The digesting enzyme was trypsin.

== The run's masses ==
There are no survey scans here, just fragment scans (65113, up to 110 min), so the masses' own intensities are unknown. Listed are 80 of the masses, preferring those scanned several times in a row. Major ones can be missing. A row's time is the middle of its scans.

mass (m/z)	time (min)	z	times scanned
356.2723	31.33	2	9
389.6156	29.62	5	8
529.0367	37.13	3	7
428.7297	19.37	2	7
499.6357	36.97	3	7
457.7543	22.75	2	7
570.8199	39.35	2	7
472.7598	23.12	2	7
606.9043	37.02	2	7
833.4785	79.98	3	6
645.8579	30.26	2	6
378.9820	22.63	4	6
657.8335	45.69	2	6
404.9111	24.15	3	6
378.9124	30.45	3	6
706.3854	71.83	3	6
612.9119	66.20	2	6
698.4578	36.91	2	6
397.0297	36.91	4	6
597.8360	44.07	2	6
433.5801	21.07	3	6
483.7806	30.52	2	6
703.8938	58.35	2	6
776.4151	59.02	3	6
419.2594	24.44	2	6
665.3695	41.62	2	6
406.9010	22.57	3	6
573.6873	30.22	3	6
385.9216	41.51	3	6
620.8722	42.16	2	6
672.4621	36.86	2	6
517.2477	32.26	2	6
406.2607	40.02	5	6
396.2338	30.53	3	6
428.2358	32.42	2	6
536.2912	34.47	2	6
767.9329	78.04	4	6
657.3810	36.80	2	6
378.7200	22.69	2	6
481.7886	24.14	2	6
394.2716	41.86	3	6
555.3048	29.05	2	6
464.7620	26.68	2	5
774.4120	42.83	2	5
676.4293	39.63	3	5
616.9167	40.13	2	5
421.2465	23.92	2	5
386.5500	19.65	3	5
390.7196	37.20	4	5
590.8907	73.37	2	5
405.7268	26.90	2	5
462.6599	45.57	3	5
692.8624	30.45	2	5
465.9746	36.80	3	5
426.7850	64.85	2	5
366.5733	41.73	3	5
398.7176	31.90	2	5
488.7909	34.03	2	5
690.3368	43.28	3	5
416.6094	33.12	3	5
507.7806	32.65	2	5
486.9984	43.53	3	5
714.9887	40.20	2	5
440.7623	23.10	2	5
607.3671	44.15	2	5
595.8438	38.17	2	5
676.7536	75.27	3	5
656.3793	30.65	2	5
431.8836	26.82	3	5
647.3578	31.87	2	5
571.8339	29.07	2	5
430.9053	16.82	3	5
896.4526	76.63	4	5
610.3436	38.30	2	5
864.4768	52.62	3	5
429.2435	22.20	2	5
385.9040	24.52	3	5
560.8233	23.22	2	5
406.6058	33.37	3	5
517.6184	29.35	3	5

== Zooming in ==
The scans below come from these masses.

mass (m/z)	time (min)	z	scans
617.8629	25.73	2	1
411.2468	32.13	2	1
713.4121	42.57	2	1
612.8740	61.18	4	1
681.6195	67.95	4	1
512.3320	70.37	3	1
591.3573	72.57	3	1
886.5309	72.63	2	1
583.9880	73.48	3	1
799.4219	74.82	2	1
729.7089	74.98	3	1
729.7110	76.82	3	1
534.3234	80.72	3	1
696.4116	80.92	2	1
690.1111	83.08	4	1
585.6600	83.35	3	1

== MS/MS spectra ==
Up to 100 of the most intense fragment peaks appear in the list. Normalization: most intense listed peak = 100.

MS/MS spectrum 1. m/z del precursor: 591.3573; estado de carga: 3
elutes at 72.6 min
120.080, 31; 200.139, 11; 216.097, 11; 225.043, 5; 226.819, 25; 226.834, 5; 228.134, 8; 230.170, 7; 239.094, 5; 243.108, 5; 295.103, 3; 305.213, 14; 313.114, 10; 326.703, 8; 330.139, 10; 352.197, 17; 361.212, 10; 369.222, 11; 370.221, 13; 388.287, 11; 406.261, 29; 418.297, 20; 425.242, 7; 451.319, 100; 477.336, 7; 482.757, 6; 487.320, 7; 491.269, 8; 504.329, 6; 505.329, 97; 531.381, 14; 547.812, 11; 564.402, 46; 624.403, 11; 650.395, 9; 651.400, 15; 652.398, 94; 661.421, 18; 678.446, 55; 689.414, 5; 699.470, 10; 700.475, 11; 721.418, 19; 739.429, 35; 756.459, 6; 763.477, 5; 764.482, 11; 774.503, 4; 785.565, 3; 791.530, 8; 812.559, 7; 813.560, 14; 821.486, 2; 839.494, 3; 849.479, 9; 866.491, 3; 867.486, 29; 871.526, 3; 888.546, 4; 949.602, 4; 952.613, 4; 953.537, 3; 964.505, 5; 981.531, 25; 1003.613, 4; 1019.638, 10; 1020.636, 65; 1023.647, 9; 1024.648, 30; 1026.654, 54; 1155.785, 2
Peptide: (tmtpro)-TVFSQNLNLK(tmtpro) [99%]
Fragment assignments:
m/z 120.080: imm. F
m/z 200.139: NL-CO internal
m/z 216.097: SQ internal
m/z 228.134: NL internal
m/z 243.108: QN internal
m/z 305.213: tag ion
m/z 330.139: SQN internal
m/z 406.261: b1
m/z 451.319: y1
m/z 477.336: a2
m/z 487.320: b2-H2O
m/z 505.329: b2
m/z 564.402: y2
m/z 624.403: a3
m/z 652.398: b3
m/z 661.421: y3-NH3
m/z 678.446: y3
m/z 721.418: b4-H2O
m/z 739.429: b4
m/z 774.503: y4-NH3
m/z 791.530: y4
m/z 839.494: a5
m/z 849.479: b5-H2O
m/z 867.486: b5
m/z 888.546: y5-NH3
m/z 953.537: a6
m/z 964.505: b6-NH3
m/z 981.531: b6
Likely also present: (tmtpro)-ILPALPPR [z=2] - y3 369.222, b2 531.381, y6 650.395, b4 699.470, y7 763.477, b5 812.559

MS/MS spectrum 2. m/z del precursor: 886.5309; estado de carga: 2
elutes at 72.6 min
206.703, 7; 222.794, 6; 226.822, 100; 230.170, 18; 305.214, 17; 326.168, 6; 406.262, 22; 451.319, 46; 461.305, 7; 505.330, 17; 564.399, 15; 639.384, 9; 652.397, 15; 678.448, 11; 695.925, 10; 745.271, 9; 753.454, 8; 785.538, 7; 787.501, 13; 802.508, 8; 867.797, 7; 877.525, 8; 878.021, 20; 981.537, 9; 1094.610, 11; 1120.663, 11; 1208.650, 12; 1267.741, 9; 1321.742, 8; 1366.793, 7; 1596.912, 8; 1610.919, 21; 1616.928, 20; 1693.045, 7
The same neutral mass as scan 1, in a different charge state and at about the same time. The peaks in common include scan 1's b1, b2, b3, b6, y1, y2 and y3.
Peptide: (tmtpro)-TVFSQNLNLK(tmtpro) [99%]
Fragment assignments:
m/z 305.214: tag ion
m/z 406.262: b1
m/z 451.319: y1
m/z 505.330: b2
m/z 564.399: y2
m/z 652.397: b3
m/z 678.448: y3
m/z 877.525: p-H2O++
m/z 878.021: p-NH3++
m/z 981.537: b6
m/z 1094.610: b7
m/z 1120.663: y7
m/z 1208.650: b8
m/z 1267.741: y8
m/z 1321.742: b9
m/z 1366.793: y9

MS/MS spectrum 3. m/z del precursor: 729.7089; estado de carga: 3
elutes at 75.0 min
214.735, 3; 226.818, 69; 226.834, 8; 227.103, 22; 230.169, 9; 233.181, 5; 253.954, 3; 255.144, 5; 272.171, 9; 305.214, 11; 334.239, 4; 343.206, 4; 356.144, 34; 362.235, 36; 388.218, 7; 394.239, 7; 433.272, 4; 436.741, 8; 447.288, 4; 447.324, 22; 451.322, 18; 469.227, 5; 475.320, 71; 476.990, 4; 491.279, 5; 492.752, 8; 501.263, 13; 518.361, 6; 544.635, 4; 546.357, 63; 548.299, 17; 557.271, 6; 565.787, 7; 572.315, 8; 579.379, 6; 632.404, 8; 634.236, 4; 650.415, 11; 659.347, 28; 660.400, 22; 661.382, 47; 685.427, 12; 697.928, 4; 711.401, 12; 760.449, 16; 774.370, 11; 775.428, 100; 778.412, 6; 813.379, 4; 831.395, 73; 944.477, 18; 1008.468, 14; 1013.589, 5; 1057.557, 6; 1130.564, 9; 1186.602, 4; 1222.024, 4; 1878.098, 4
Peptide: (tmtpro)-ADGINPEELLGN(deam)SSAAAPR [99%]
Fragment assignments:
m/z 255.144: y2-NH3
m/z 272.171: y2
m/z 305.214: tag ion
m/z 343.206: y3
m/z 356.144: PEE internal
m/z 469.227: PEEL internal
m/z 491.279: b2
m/z 548.299: b3
m/z 572.315: y6
m/z 659.347: y7
m/z 661.382: b4
m/z 774.370: y8
m/z 775.428: b5
m/z 813.379: y9-H2O
m/z 831.395: y9
m/z 944.477: y10
m/z 1057.557: y11
m/z 1130.564: b8
m/z 1186.602: y12

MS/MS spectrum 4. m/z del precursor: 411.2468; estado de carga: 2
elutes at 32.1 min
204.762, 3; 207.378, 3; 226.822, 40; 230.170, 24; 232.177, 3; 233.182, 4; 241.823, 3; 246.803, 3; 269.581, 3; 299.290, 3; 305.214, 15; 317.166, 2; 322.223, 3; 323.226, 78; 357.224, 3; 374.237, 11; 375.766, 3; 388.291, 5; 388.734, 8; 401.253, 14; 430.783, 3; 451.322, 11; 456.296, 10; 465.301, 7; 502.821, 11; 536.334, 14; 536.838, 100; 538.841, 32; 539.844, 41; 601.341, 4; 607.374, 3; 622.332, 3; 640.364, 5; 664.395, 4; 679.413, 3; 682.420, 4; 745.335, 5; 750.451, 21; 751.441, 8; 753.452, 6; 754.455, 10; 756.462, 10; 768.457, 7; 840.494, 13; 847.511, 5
Peptide: no reliable match

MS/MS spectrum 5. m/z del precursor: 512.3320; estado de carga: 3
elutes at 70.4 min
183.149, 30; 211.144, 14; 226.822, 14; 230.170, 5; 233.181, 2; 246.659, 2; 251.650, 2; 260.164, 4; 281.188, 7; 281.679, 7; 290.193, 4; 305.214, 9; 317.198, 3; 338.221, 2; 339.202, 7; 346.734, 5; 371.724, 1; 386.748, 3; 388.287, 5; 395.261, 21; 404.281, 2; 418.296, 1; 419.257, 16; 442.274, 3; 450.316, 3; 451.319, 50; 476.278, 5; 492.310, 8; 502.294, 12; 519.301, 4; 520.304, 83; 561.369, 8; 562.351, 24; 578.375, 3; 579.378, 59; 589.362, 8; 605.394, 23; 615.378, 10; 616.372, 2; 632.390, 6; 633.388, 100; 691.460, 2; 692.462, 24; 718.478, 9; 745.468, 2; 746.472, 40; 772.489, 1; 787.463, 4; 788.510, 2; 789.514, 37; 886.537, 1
Peptide: (tmtpro)-NTLIPLQK(tmtpro) [99%]
Fragment assignments:
m/z 183.149: IP-CO internal
m/z 211.144: IP internal
m/z 281.679: y2-NH3++
m/z 290.193: y2++
m/z 305.214: tag ion
m/z 338.221: y3-NH3++
m/z 339.202: PLQ internal
m/z 346.734: y3++
m/z 386.748: y4-NH3++
m/z 395.261: y4++
m/z 419.257: b1
m/z 451.319: y1
m/z 492.310: a2
m/z 502.294: b2-H2O
m/z 520.304: b2
m/z 561.369: y2-H2O
m/z 562.351: y2-NH3
m/z 579.378: y2
m/z 605.394: a3
m/z 615.378: b3-H2O
m/z 633.388: b3
m/z 692.462: y3
m/z 718.478: a4
m/z 746.472: b4
m/z 772.489: y4-NH3
m/z 789.514: y4

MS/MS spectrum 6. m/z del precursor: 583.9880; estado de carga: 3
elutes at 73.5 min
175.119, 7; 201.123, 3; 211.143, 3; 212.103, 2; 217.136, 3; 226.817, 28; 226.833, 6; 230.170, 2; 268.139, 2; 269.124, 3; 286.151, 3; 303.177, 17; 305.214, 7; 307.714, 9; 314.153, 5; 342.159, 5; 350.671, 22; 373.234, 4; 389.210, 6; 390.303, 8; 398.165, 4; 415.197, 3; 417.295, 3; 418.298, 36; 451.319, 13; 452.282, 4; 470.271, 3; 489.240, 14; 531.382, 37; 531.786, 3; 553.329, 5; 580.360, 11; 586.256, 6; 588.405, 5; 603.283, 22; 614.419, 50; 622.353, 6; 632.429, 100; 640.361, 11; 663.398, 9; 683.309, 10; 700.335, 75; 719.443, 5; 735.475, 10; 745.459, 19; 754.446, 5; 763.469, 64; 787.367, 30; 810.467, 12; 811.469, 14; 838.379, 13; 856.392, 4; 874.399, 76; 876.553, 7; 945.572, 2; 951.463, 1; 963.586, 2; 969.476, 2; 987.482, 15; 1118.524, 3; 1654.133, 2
Peptide: (tmtpro)-LITMISSPNGEQR [60%]; else (tmtpro)-LITMLSSPNGEQR [35%]
Fragment assignments (best match):
m/z 175.119: y1
m/z 201.123: IS internal
m/z 212.103: PN internal
m/z 269.124: PNG internal
m/z 286.151: y2-NH3
m/z 303.177: y2
m/z 305.214: tag ion
m/z 342.159: y6-NH3++
m/z 350.671: y6++
m/z 390.303: a1
m/z 398.165: PNGE internal
m/z 415.197: y3-NH3
m/z 418.298: b1
m/z 489.240: y4
m/z 531.382: b2
m/z 586.256: y5-NH3
m/z 603.283: y5
m/z 614.419: b3-H2O
m/z 632.429: b3
m/z 683.309: y6-NH3
m/z 700.335: y6
m/z 735.475: a4
m/z 745.459: b4-H2O
m/z 763.469: b4
m/z 787.367: y7
m/z 856.392: y8-H2O
m/z 874.399: y8
m/z 876.553: b5
m/z 945.572: b6-H2O
m/z 963.586: b6
m/z 969.476: y9-H2O
m/z 987.482: y9
m/z 1118.524: y10

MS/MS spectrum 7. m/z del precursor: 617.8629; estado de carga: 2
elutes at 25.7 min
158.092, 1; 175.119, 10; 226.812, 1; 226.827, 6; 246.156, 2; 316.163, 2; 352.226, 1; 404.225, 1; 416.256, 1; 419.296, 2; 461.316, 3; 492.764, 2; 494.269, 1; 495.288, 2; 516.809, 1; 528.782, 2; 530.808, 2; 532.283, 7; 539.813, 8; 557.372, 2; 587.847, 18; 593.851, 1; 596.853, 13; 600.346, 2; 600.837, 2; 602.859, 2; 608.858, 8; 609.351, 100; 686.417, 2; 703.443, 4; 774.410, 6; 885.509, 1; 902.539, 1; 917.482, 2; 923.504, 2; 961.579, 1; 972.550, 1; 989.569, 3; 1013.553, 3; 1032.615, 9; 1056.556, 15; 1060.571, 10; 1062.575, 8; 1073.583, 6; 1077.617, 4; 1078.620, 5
Peptide: (tmtpro)-RIEQASAR [99%]
Fragment assignments:
m/z 158.092: y1-NH3
m/z 175.119: y1
m/z 246.156: y2
m/z 316.163: y3-NH3
m/z 404.225: y4
m/z 416.256: b4++
m/z 461.316: b1
m/z 495.288: b6++
m/z 530.808: b7++
m/z 532.283: y5
m/z 557.372: b2-NH3
m/z 608.858: p-H2O++
m/z 609.351: p-NH3++
m/z 686.417: b3-NH3
m/z 703.443: b3
m/z 774.410: y7
m/z 885.509: b5-NH3
m/z 902.539: b5
m/z 961.579: a6
m/z 972.550: b6-NH3
m/z 989.569: b6

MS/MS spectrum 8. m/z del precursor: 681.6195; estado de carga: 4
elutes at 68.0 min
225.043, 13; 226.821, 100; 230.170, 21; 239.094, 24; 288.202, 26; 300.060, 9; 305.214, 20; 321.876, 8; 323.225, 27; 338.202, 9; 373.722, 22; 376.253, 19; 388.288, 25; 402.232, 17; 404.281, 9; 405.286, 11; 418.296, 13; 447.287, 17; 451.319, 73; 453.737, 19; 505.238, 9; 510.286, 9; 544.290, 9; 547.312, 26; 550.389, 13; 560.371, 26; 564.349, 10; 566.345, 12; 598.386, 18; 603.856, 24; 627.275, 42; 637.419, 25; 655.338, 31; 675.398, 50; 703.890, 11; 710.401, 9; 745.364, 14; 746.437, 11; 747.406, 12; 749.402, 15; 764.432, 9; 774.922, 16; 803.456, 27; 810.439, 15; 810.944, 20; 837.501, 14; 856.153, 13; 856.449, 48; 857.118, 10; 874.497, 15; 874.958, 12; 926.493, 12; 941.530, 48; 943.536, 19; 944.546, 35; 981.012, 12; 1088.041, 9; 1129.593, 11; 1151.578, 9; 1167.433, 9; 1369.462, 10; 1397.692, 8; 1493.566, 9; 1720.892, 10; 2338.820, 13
Peptide: (tmtpro)-AALDAGATEAEMK(tmtpro)PIQDDIR [99%]
Fragment assignments:
m/z 288.202: y2
m/z 305.214: tag ion
m/z 376.253: b1
m/z 447.287: b2
m/z 560.371: b3
m/z 675.398: b4
m/z 710.401: y9++
m/z 746.437: b5
m/z 764.432: AEMK(tmtpro) internal
m/z 774.922: y10++
m/z 803.456: b6
m/z 810.439: y11++
m/z 810.944: y11++ 13C
m/z 856.449: y7
m/z 874.497: b7
m/z 874.958: y12++

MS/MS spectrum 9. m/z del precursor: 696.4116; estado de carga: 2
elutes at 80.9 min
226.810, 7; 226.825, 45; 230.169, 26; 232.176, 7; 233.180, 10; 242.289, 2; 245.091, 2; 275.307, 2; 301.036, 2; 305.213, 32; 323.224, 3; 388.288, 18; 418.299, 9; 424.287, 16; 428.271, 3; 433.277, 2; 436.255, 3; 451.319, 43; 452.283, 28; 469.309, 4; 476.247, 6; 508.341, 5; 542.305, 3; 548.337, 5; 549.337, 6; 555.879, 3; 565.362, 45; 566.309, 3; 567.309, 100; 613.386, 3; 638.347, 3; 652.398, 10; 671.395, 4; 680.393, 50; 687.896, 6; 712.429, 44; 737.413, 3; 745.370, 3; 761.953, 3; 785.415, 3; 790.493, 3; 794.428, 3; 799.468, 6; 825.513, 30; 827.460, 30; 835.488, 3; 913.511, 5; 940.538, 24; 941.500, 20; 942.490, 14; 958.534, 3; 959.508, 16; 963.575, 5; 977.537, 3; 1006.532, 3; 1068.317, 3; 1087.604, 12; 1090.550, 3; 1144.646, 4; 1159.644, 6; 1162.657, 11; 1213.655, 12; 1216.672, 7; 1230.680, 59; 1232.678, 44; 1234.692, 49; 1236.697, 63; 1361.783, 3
Peptide: (tmtpro)-FS(fo)IGFGK(tmtpro) [45%]; else (tmtpro)-FS(fo)LGFGK(tmtpro) [45%]
Fragment assignments (best match):
m/z 305.213: tag ion
m/z 424.287: a1
m/z 451.319: y1
m/z 452.283: b1
m/z 508.341: y2
m/z 567.309: b2
m/z 652.398: a3
m/z 680.393: b3
m/z 687.896: p-NH3++
m/z 712.429: y4
m/z 737.413: b4
m/z 825.513: y5
m/z 913.511: a6
m/z 940.538: y6
m/z 941.500: b6

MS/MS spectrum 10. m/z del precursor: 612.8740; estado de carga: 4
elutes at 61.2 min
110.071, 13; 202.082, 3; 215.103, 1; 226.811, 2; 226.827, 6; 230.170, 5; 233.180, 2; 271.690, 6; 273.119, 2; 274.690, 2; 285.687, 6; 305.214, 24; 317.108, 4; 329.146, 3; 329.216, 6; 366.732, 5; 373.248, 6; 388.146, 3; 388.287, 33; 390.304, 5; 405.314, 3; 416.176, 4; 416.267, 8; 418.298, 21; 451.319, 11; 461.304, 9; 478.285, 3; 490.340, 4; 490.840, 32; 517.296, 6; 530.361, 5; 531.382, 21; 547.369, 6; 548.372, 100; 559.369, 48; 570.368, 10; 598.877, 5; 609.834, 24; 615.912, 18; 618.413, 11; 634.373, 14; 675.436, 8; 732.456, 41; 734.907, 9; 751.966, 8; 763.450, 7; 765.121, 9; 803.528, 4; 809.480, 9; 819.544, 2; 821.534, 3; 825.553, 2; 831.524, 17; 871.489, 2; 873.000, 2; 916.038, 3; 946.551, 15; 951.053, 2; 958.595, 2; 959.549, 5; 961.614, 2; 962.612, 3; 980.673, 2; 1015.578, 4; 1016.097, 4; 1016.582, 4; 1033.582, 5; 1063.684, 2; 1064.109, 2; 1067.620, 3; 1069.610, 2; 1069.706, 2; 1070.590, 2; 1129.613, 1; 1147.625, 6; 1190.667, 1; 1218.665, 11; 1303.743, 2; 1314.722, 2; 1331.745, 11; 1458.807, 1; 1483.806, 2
Peptide: (tmtpro)-ILSGGVDSNALHK(tmtpro)PK(tmtpro) [99%]
Fragment assignments:
m/z 110.071: imm. H
m/z 202.082: SN internal
m/z 215.103: VD internal
m/z 273.119: SNA internal
m/z 274.690: y2++
m/z 305.214: tag ion
m/z 317.108: DSN internal
m/z 329.146: GGVD internal
m/z 373.248: y4+++
m/z 388.146: DSNA internal
m/z 390.304: a1
m/z 416.176: VDSN internal
m/z 418.298: b1
m/z 451.319: y1
m/z 490.840: y3++
m/z 530.361: y2-H2O
m/z 531.382: b2
m/z 548.372: y2
m/z 559.369: y4++
m/z 570.368: HK(tmtpro) internal
m/z 615.912: y5++
m/z 618.413: b3
m/z 634.373: b13+++
m/z 675.436: b4
m/z 732.456: b5
m/z 734.907: b12++
m/z 751.966: y8++
m/z 803.528: a6
m/z 809.480: y9++
m/z 831.524: b6
m/z 916.038: y12++
m/z 946.551: b7
m/z 951.053: b13++
m/z 959.549: y13++
m/z 980.673: y3
m/z 1015.578: b8-H2O
m/z 1016.097: y14++
m/z 1016.582: b8-H2O 13C
m/z 1033.582: b8
m/z 1129.613: b9-H2O
m/z 1147.625: b9
m/z 1190.667: a10
m/z 1218.665: b10
m/z 1314.722: b11-NH3
m/z 1331.745: b11

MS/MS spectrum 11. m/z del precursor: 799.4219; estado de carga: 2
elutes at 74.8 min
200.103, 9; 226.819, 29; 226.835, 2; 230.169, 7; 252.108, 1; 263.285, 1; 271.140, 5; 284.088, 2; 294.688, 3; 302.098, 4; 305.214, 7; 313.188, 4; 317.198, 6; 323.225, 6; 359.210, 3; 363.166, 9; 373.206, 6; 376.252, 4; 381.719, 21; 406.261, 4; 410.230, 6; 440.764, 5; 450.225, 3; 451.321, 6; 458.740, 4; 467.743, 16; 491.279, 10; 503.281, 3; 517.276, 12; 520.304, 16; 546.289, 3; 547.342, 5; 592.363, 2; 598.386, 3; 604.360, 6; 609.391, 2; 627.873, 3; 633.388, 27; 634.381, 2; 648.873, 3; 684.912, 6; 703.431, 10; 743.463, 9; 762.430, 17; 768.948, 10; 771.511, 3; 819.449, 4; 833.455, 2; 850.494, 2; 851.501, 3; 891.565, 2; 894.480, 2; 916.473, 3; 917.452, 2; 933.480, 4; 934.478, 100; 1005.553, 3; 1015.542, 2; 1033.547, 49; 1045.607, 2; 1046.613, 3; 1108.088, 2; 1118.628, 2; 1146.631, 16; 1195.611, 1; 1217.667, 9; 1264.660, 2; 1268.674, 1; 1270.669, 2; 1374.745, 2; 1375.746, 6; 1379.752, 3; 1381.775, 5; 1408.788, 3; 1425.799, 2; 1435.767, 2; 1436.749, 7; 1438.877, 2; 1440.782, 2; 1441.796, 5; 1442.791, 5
Peptide: (tmtpro)-TNLEGDVLAQAY [99%]
Fragment assignments:
m/z 200.103: AQ internal
m/z 271.140: AQA internal
m/z 284.088: EGD-H2O internal
m/z 302.098: EGD internal
m/z 305.214: tag ion
m/z 313.188: LAQ internal
m/z 363.166: y3-H2O
m/z 406.261: b1
m/z 503.281: b2-NH3
m/z 520.304: b2
m/z 633.388: b3
m/z 762.430: b4
m/z 819.449: b5
m/z 916.473: b6-H2O
m/z 917.452: b6-NH3
m/z 934.478: b6
m/z 1005.553: a7
m/z 1015.542: b7-H2O
m/z 1033.547: b7
m/z 1118.628: a8
m/z 1146.631: b8
m/z 1217.667: b9

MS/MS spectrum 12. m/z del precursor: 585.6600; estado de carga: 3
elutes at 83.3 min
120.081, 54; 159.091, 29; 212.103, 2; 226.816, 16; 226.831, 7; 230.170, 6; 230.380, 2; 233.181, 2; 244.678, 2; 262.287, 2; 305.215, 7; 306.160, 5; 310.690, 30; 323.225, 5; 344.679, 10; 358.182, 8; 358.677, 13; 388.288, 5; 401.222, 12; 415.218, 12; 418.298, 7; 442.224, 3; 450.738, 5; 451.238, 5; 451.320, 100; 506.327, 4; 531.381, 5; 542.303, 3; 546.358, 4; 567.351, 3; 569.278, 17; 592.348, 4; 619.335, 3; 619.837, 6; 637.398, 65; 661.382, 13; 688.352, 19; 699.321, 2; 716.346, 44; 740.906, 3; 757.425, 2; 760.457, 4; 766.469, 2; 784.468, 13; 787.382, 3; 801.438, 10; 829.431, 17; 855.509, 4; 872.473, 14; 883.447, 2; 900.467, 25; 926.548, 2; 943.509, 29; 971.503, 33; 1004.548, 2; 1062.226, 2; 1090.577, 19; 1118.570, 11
Peptide: NSRPNFLAAFWK(tmtpro) [99%]
Fragment assignments:
m/z 120.081: imm. F
m/z 159.091: imm. W
m/z 212.103: PN internal
m/z 305.215: tag ion
m/z 310.690: y2-NH3++
m/z 358.182: b3
m/z 358.677: b6++
m/z 415.218: b7++
m/z 442.224: b8-NH3++
m/z 450.738: b8++
m/z 451.238: b8++ 13C
m/z 451.320: y1
m/z 569.278: b5
m/z 637.398: y2
m/z 688.352: a6
m/z 699.321: b6-NH3
m/z 716.346: b6
m/z 784.468: y3
m/z 801.438: a7
m/z 829.431: b7
m/z 855.509: y4
m/z 872.473: a8
m/z 883.447: b8-NH3
m/z 900.467: b8
m/z 926.548: y5
m/z 943.509: a9
m/z 971.503: b9
m/z 1090.577: a10
m/z 1118.570: b10

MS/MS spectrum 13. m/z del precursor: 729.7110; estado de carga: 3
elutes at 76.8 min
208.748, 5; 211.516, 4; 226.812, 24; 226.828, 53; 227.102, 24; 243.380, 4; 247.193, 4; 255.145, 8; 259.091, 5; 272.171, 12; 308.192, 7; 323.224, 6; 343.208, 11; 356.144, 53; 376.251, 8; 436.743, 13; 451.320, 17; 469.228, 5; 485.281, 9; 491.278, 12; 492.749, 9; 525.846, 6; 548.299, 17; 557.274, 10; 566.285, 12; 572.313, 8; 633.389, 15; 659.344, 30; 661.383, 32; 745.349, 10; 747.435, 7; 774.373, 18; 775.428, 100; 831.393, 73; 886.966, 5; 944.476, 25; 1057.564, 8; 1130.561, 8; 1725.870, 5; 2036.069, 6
Same precursor as scan 3, but 2 min later. Recurring here: scan 3's y2, y3, y6, y7, y8, y9, y10 and y11.
Peptide: (tmtpro)-ADGINPEELLGN(deam)SSAAAPR [99%]
Fragment assignments:
m/z 227.102: PE internal
m/z 255.145: y2-NH3
m/z 259.091: EE internal
m/z 272.171: y2
m/z 343.208: y3
m/z 356.144: PEE internal
m/z 376.251: b1
m/z 469.228: PEEL internal
m/z 485.281: y5
m/z 491.278: b2
m/z 548.299: b3
m/z 566.285: y17+++
m/z 572.313: y6
m/z 633.389: a4
m/z 659.344: y7
m/z 661.383: b4
m/z 747.435: a5
m/z 774.373: y8
m/z 775.428: b5
m/z 831.393: y9
m/z 944.476: y10
m/z 1057.564: y11
m/z 1130.561: b8

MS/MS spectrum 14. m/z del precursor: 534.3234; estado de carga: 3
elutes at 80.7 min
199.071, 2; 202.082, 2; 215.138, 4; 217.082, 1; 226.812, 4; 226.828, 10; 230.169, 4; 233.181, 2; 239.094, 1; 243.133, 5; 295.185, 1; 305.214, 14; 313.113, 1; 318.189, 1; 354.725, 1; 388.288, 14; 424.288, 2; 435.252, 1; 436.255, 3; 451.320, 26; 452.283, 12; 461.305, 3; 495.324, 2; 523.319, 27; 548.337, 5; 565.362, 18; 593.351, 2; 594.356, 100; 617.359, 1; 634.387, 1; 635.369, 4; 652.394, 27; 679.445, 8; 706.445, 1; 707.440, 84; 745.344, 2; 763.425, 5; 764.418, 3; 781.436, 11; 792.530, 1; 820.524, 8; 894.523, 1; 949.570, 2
Peptide: (tmtpro)-FAALLESNK(tmtpro) [99%]
Fragment assignments:
m/z 199.071: ES-H2O internal
m/z 202.082: SN internal
m/z 215.138: LE-CO internal
m/z 217.082: ES internal
m/z 243.133: LE internal
m/z 305.214: tag ion
m/z 318.189: y3-NH3++
m/z 424.288: a1
m/z 451.320: y1
m/z 452.283: b1
m/z 495.324: a2
m/z 523.319: b2
m/z 548.337: y2-NH3
m/z 565.362: y2
m/z 594.356: b3
m/z 634.387: y3-H2O
m/z 635.369: y3-NH3
m/z 652.394: y3
m/z 679.445: a4
m/z 707.440: b4
m/z 763.425: y4-H2O
m/z 781.436: y4
m/z 792.530: a5
m/z 820.524: b5
m/z 894.523: y5
m/z 949.570: b6

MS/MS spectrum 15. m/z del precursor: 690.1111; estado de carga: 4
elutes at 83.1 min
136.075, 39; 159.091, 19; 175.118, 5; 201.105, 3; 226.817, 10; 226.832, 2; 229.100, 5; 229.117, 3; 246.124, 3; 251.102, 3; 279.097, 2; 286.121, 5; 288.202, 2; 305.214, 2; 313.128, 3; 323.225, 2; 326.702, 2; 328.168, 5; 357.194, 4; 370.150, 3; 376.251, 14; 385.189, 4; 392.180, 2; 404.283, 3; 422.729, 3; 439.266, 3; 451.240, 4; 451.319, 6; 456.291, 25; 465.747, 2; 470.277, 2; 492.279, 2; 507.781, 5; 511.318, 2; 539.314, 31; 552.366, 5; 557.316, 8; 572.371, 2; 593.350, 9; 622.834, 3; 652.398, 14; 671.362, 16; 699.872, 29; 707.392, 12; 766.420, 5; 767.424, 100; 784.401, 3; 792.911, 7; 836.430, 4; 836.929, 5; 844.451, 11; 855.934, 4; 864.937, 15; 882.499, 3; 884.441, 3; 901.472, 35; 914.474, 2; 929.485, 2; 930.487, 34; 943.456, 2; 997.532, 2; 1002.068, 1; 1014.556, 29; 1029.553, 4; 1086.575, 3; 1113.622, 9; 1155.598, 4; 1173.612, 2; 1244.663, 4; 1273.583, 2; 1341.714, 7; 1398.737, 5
Peptide: (tmtpro)-AYIDYVGSWGPMVLGHNHPAIR [99%]
Fragment assignments:
m/z 136.075: imm. Y
m/z 159.091: imm. W
m/z 175.118: y1
m/z 201.105: PM-CO internal
m/z 229.100: PM internal
m/z 229.117: ID internal
m/z 251.102: DY-CO internal
m/z 279.097: DY internal
m/z 286.121: GPM internal
m/z 288.202: y2
m/z 305.214: tag ion
m/z 328.168: PMV internal
m/z 376.251: b1
m/z 385.189: GPMV internal
m/z 392.180: YID internal
m/z 422.729: y7++
m/z 439.266: y4-NH3
m/z 451.240: y8++
m/z 456.291: y4
m/z 507.781: y9++
m/z 511.318: a2
m/z 539.314: b2
m/z 557.316: y10++
m/z 593.350: y5
m/z 622.834: y11++
m/z 652.398: b3
m/z 671.362: y12++
m/z 699.872: y13++
m/z 707.392: y6
m/z 767.424: b4
m/z 784.401: y14-NH3++
m/z 792.911: y14++
m/z 836.430: y15++
m/z 836.929: y15++ 13C
m/z 844.451: y7
m/z 855.934: y16-H2O++
m/z 864.937: y16++
m/z 884.441: y8-NH3
m/z 901.472: y8
m/z 914.474: y17++
m/z 930.487: b5
m/z 997.532: y9-NH3
m/z 1014.556: y9
m/z 1029.553: b6
m/z 1086.575: b7
m/z 1113.622: y10
m/z 1155.598: b8-H2O
m/z 1173.612: b8
m/z 1244.663: y11
m/z 1341.714: y12
m/z 1398.737: y13

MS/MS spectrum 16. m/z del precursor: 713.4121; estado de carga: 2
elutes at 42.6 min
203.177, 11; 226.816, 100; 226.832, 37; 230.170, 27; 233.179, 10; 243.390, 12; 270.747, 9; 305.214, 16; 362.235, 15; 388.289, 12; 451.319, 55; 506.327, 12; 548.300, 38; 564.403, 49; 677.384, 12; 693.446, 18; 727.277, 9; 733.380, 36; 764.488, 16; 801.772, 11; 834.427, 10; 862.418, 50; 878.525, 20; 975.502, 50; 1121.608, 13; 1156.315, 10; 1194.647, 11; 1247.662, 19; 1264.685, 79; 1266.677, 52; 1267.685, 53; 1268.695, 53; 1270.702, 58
Peptide: (tmtpro)-GADNAEIK(tmtpro) [99%]
Fragment assignments:
m/z 305.214: tag ion
m/z 362.235: b1
m/z 451.319: y1
m/z 548.300: b3
m/z 564.403: y2
m/z 693.446: y3
m/z 733.380: b5
m/z 764.488: y4
m/z 834.427: a6
m/z 862.418: b6
m/z 878.525: y5
m/z 975.502: b7

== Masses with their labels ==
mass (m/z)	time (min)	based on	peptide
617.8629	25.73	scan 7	(tmtpro)-RIEQASAR
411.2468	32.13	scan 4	unlabelled
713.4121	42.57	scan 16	(tmtpro)-GADNAEIK(tmtpro)
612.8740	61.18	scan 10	(tmtpro)-ILSGGVDSNALHK(tmtpro)PK(tmtpro)
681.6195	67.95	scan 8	(tmtpro)-AALDAGATEAEMK(tmtpro)PIQDDIR
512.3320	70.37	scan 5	(tmtpro)-NTLIPLQK(tmtpro)
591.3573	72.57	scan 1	(tmtpro)-TVFSQNLNLK(tmtpro)
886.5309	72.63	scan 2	(tmtpro)-TVFSQNLNLK(tmtpro)
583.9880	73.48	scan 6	(tmtpro)-LITMISSPNGEQR (I or L uncertain)
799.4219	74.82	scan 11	(tmtpro)-TNLEGDVLAQAY
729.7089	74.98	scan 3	(tmtpro)-ADGINPEELLGN(deam)SSAAAPR
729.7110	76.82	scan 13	(tmtpro)-ADGINPEELLGN(deam)SSAAAPR
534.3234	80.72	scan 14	(tmtpro)-FAALLESNK(tmtpro)
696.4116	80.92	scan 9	(tmtpro)-FS(fo)IGFGK(tmtpro) (I or L uncertain)
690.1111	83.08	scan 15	(tmtpro)-AYIDYVGSWGPMVLGHNHPAIR
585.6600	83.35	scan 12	NSRPNFLAAFWK(tmtpro)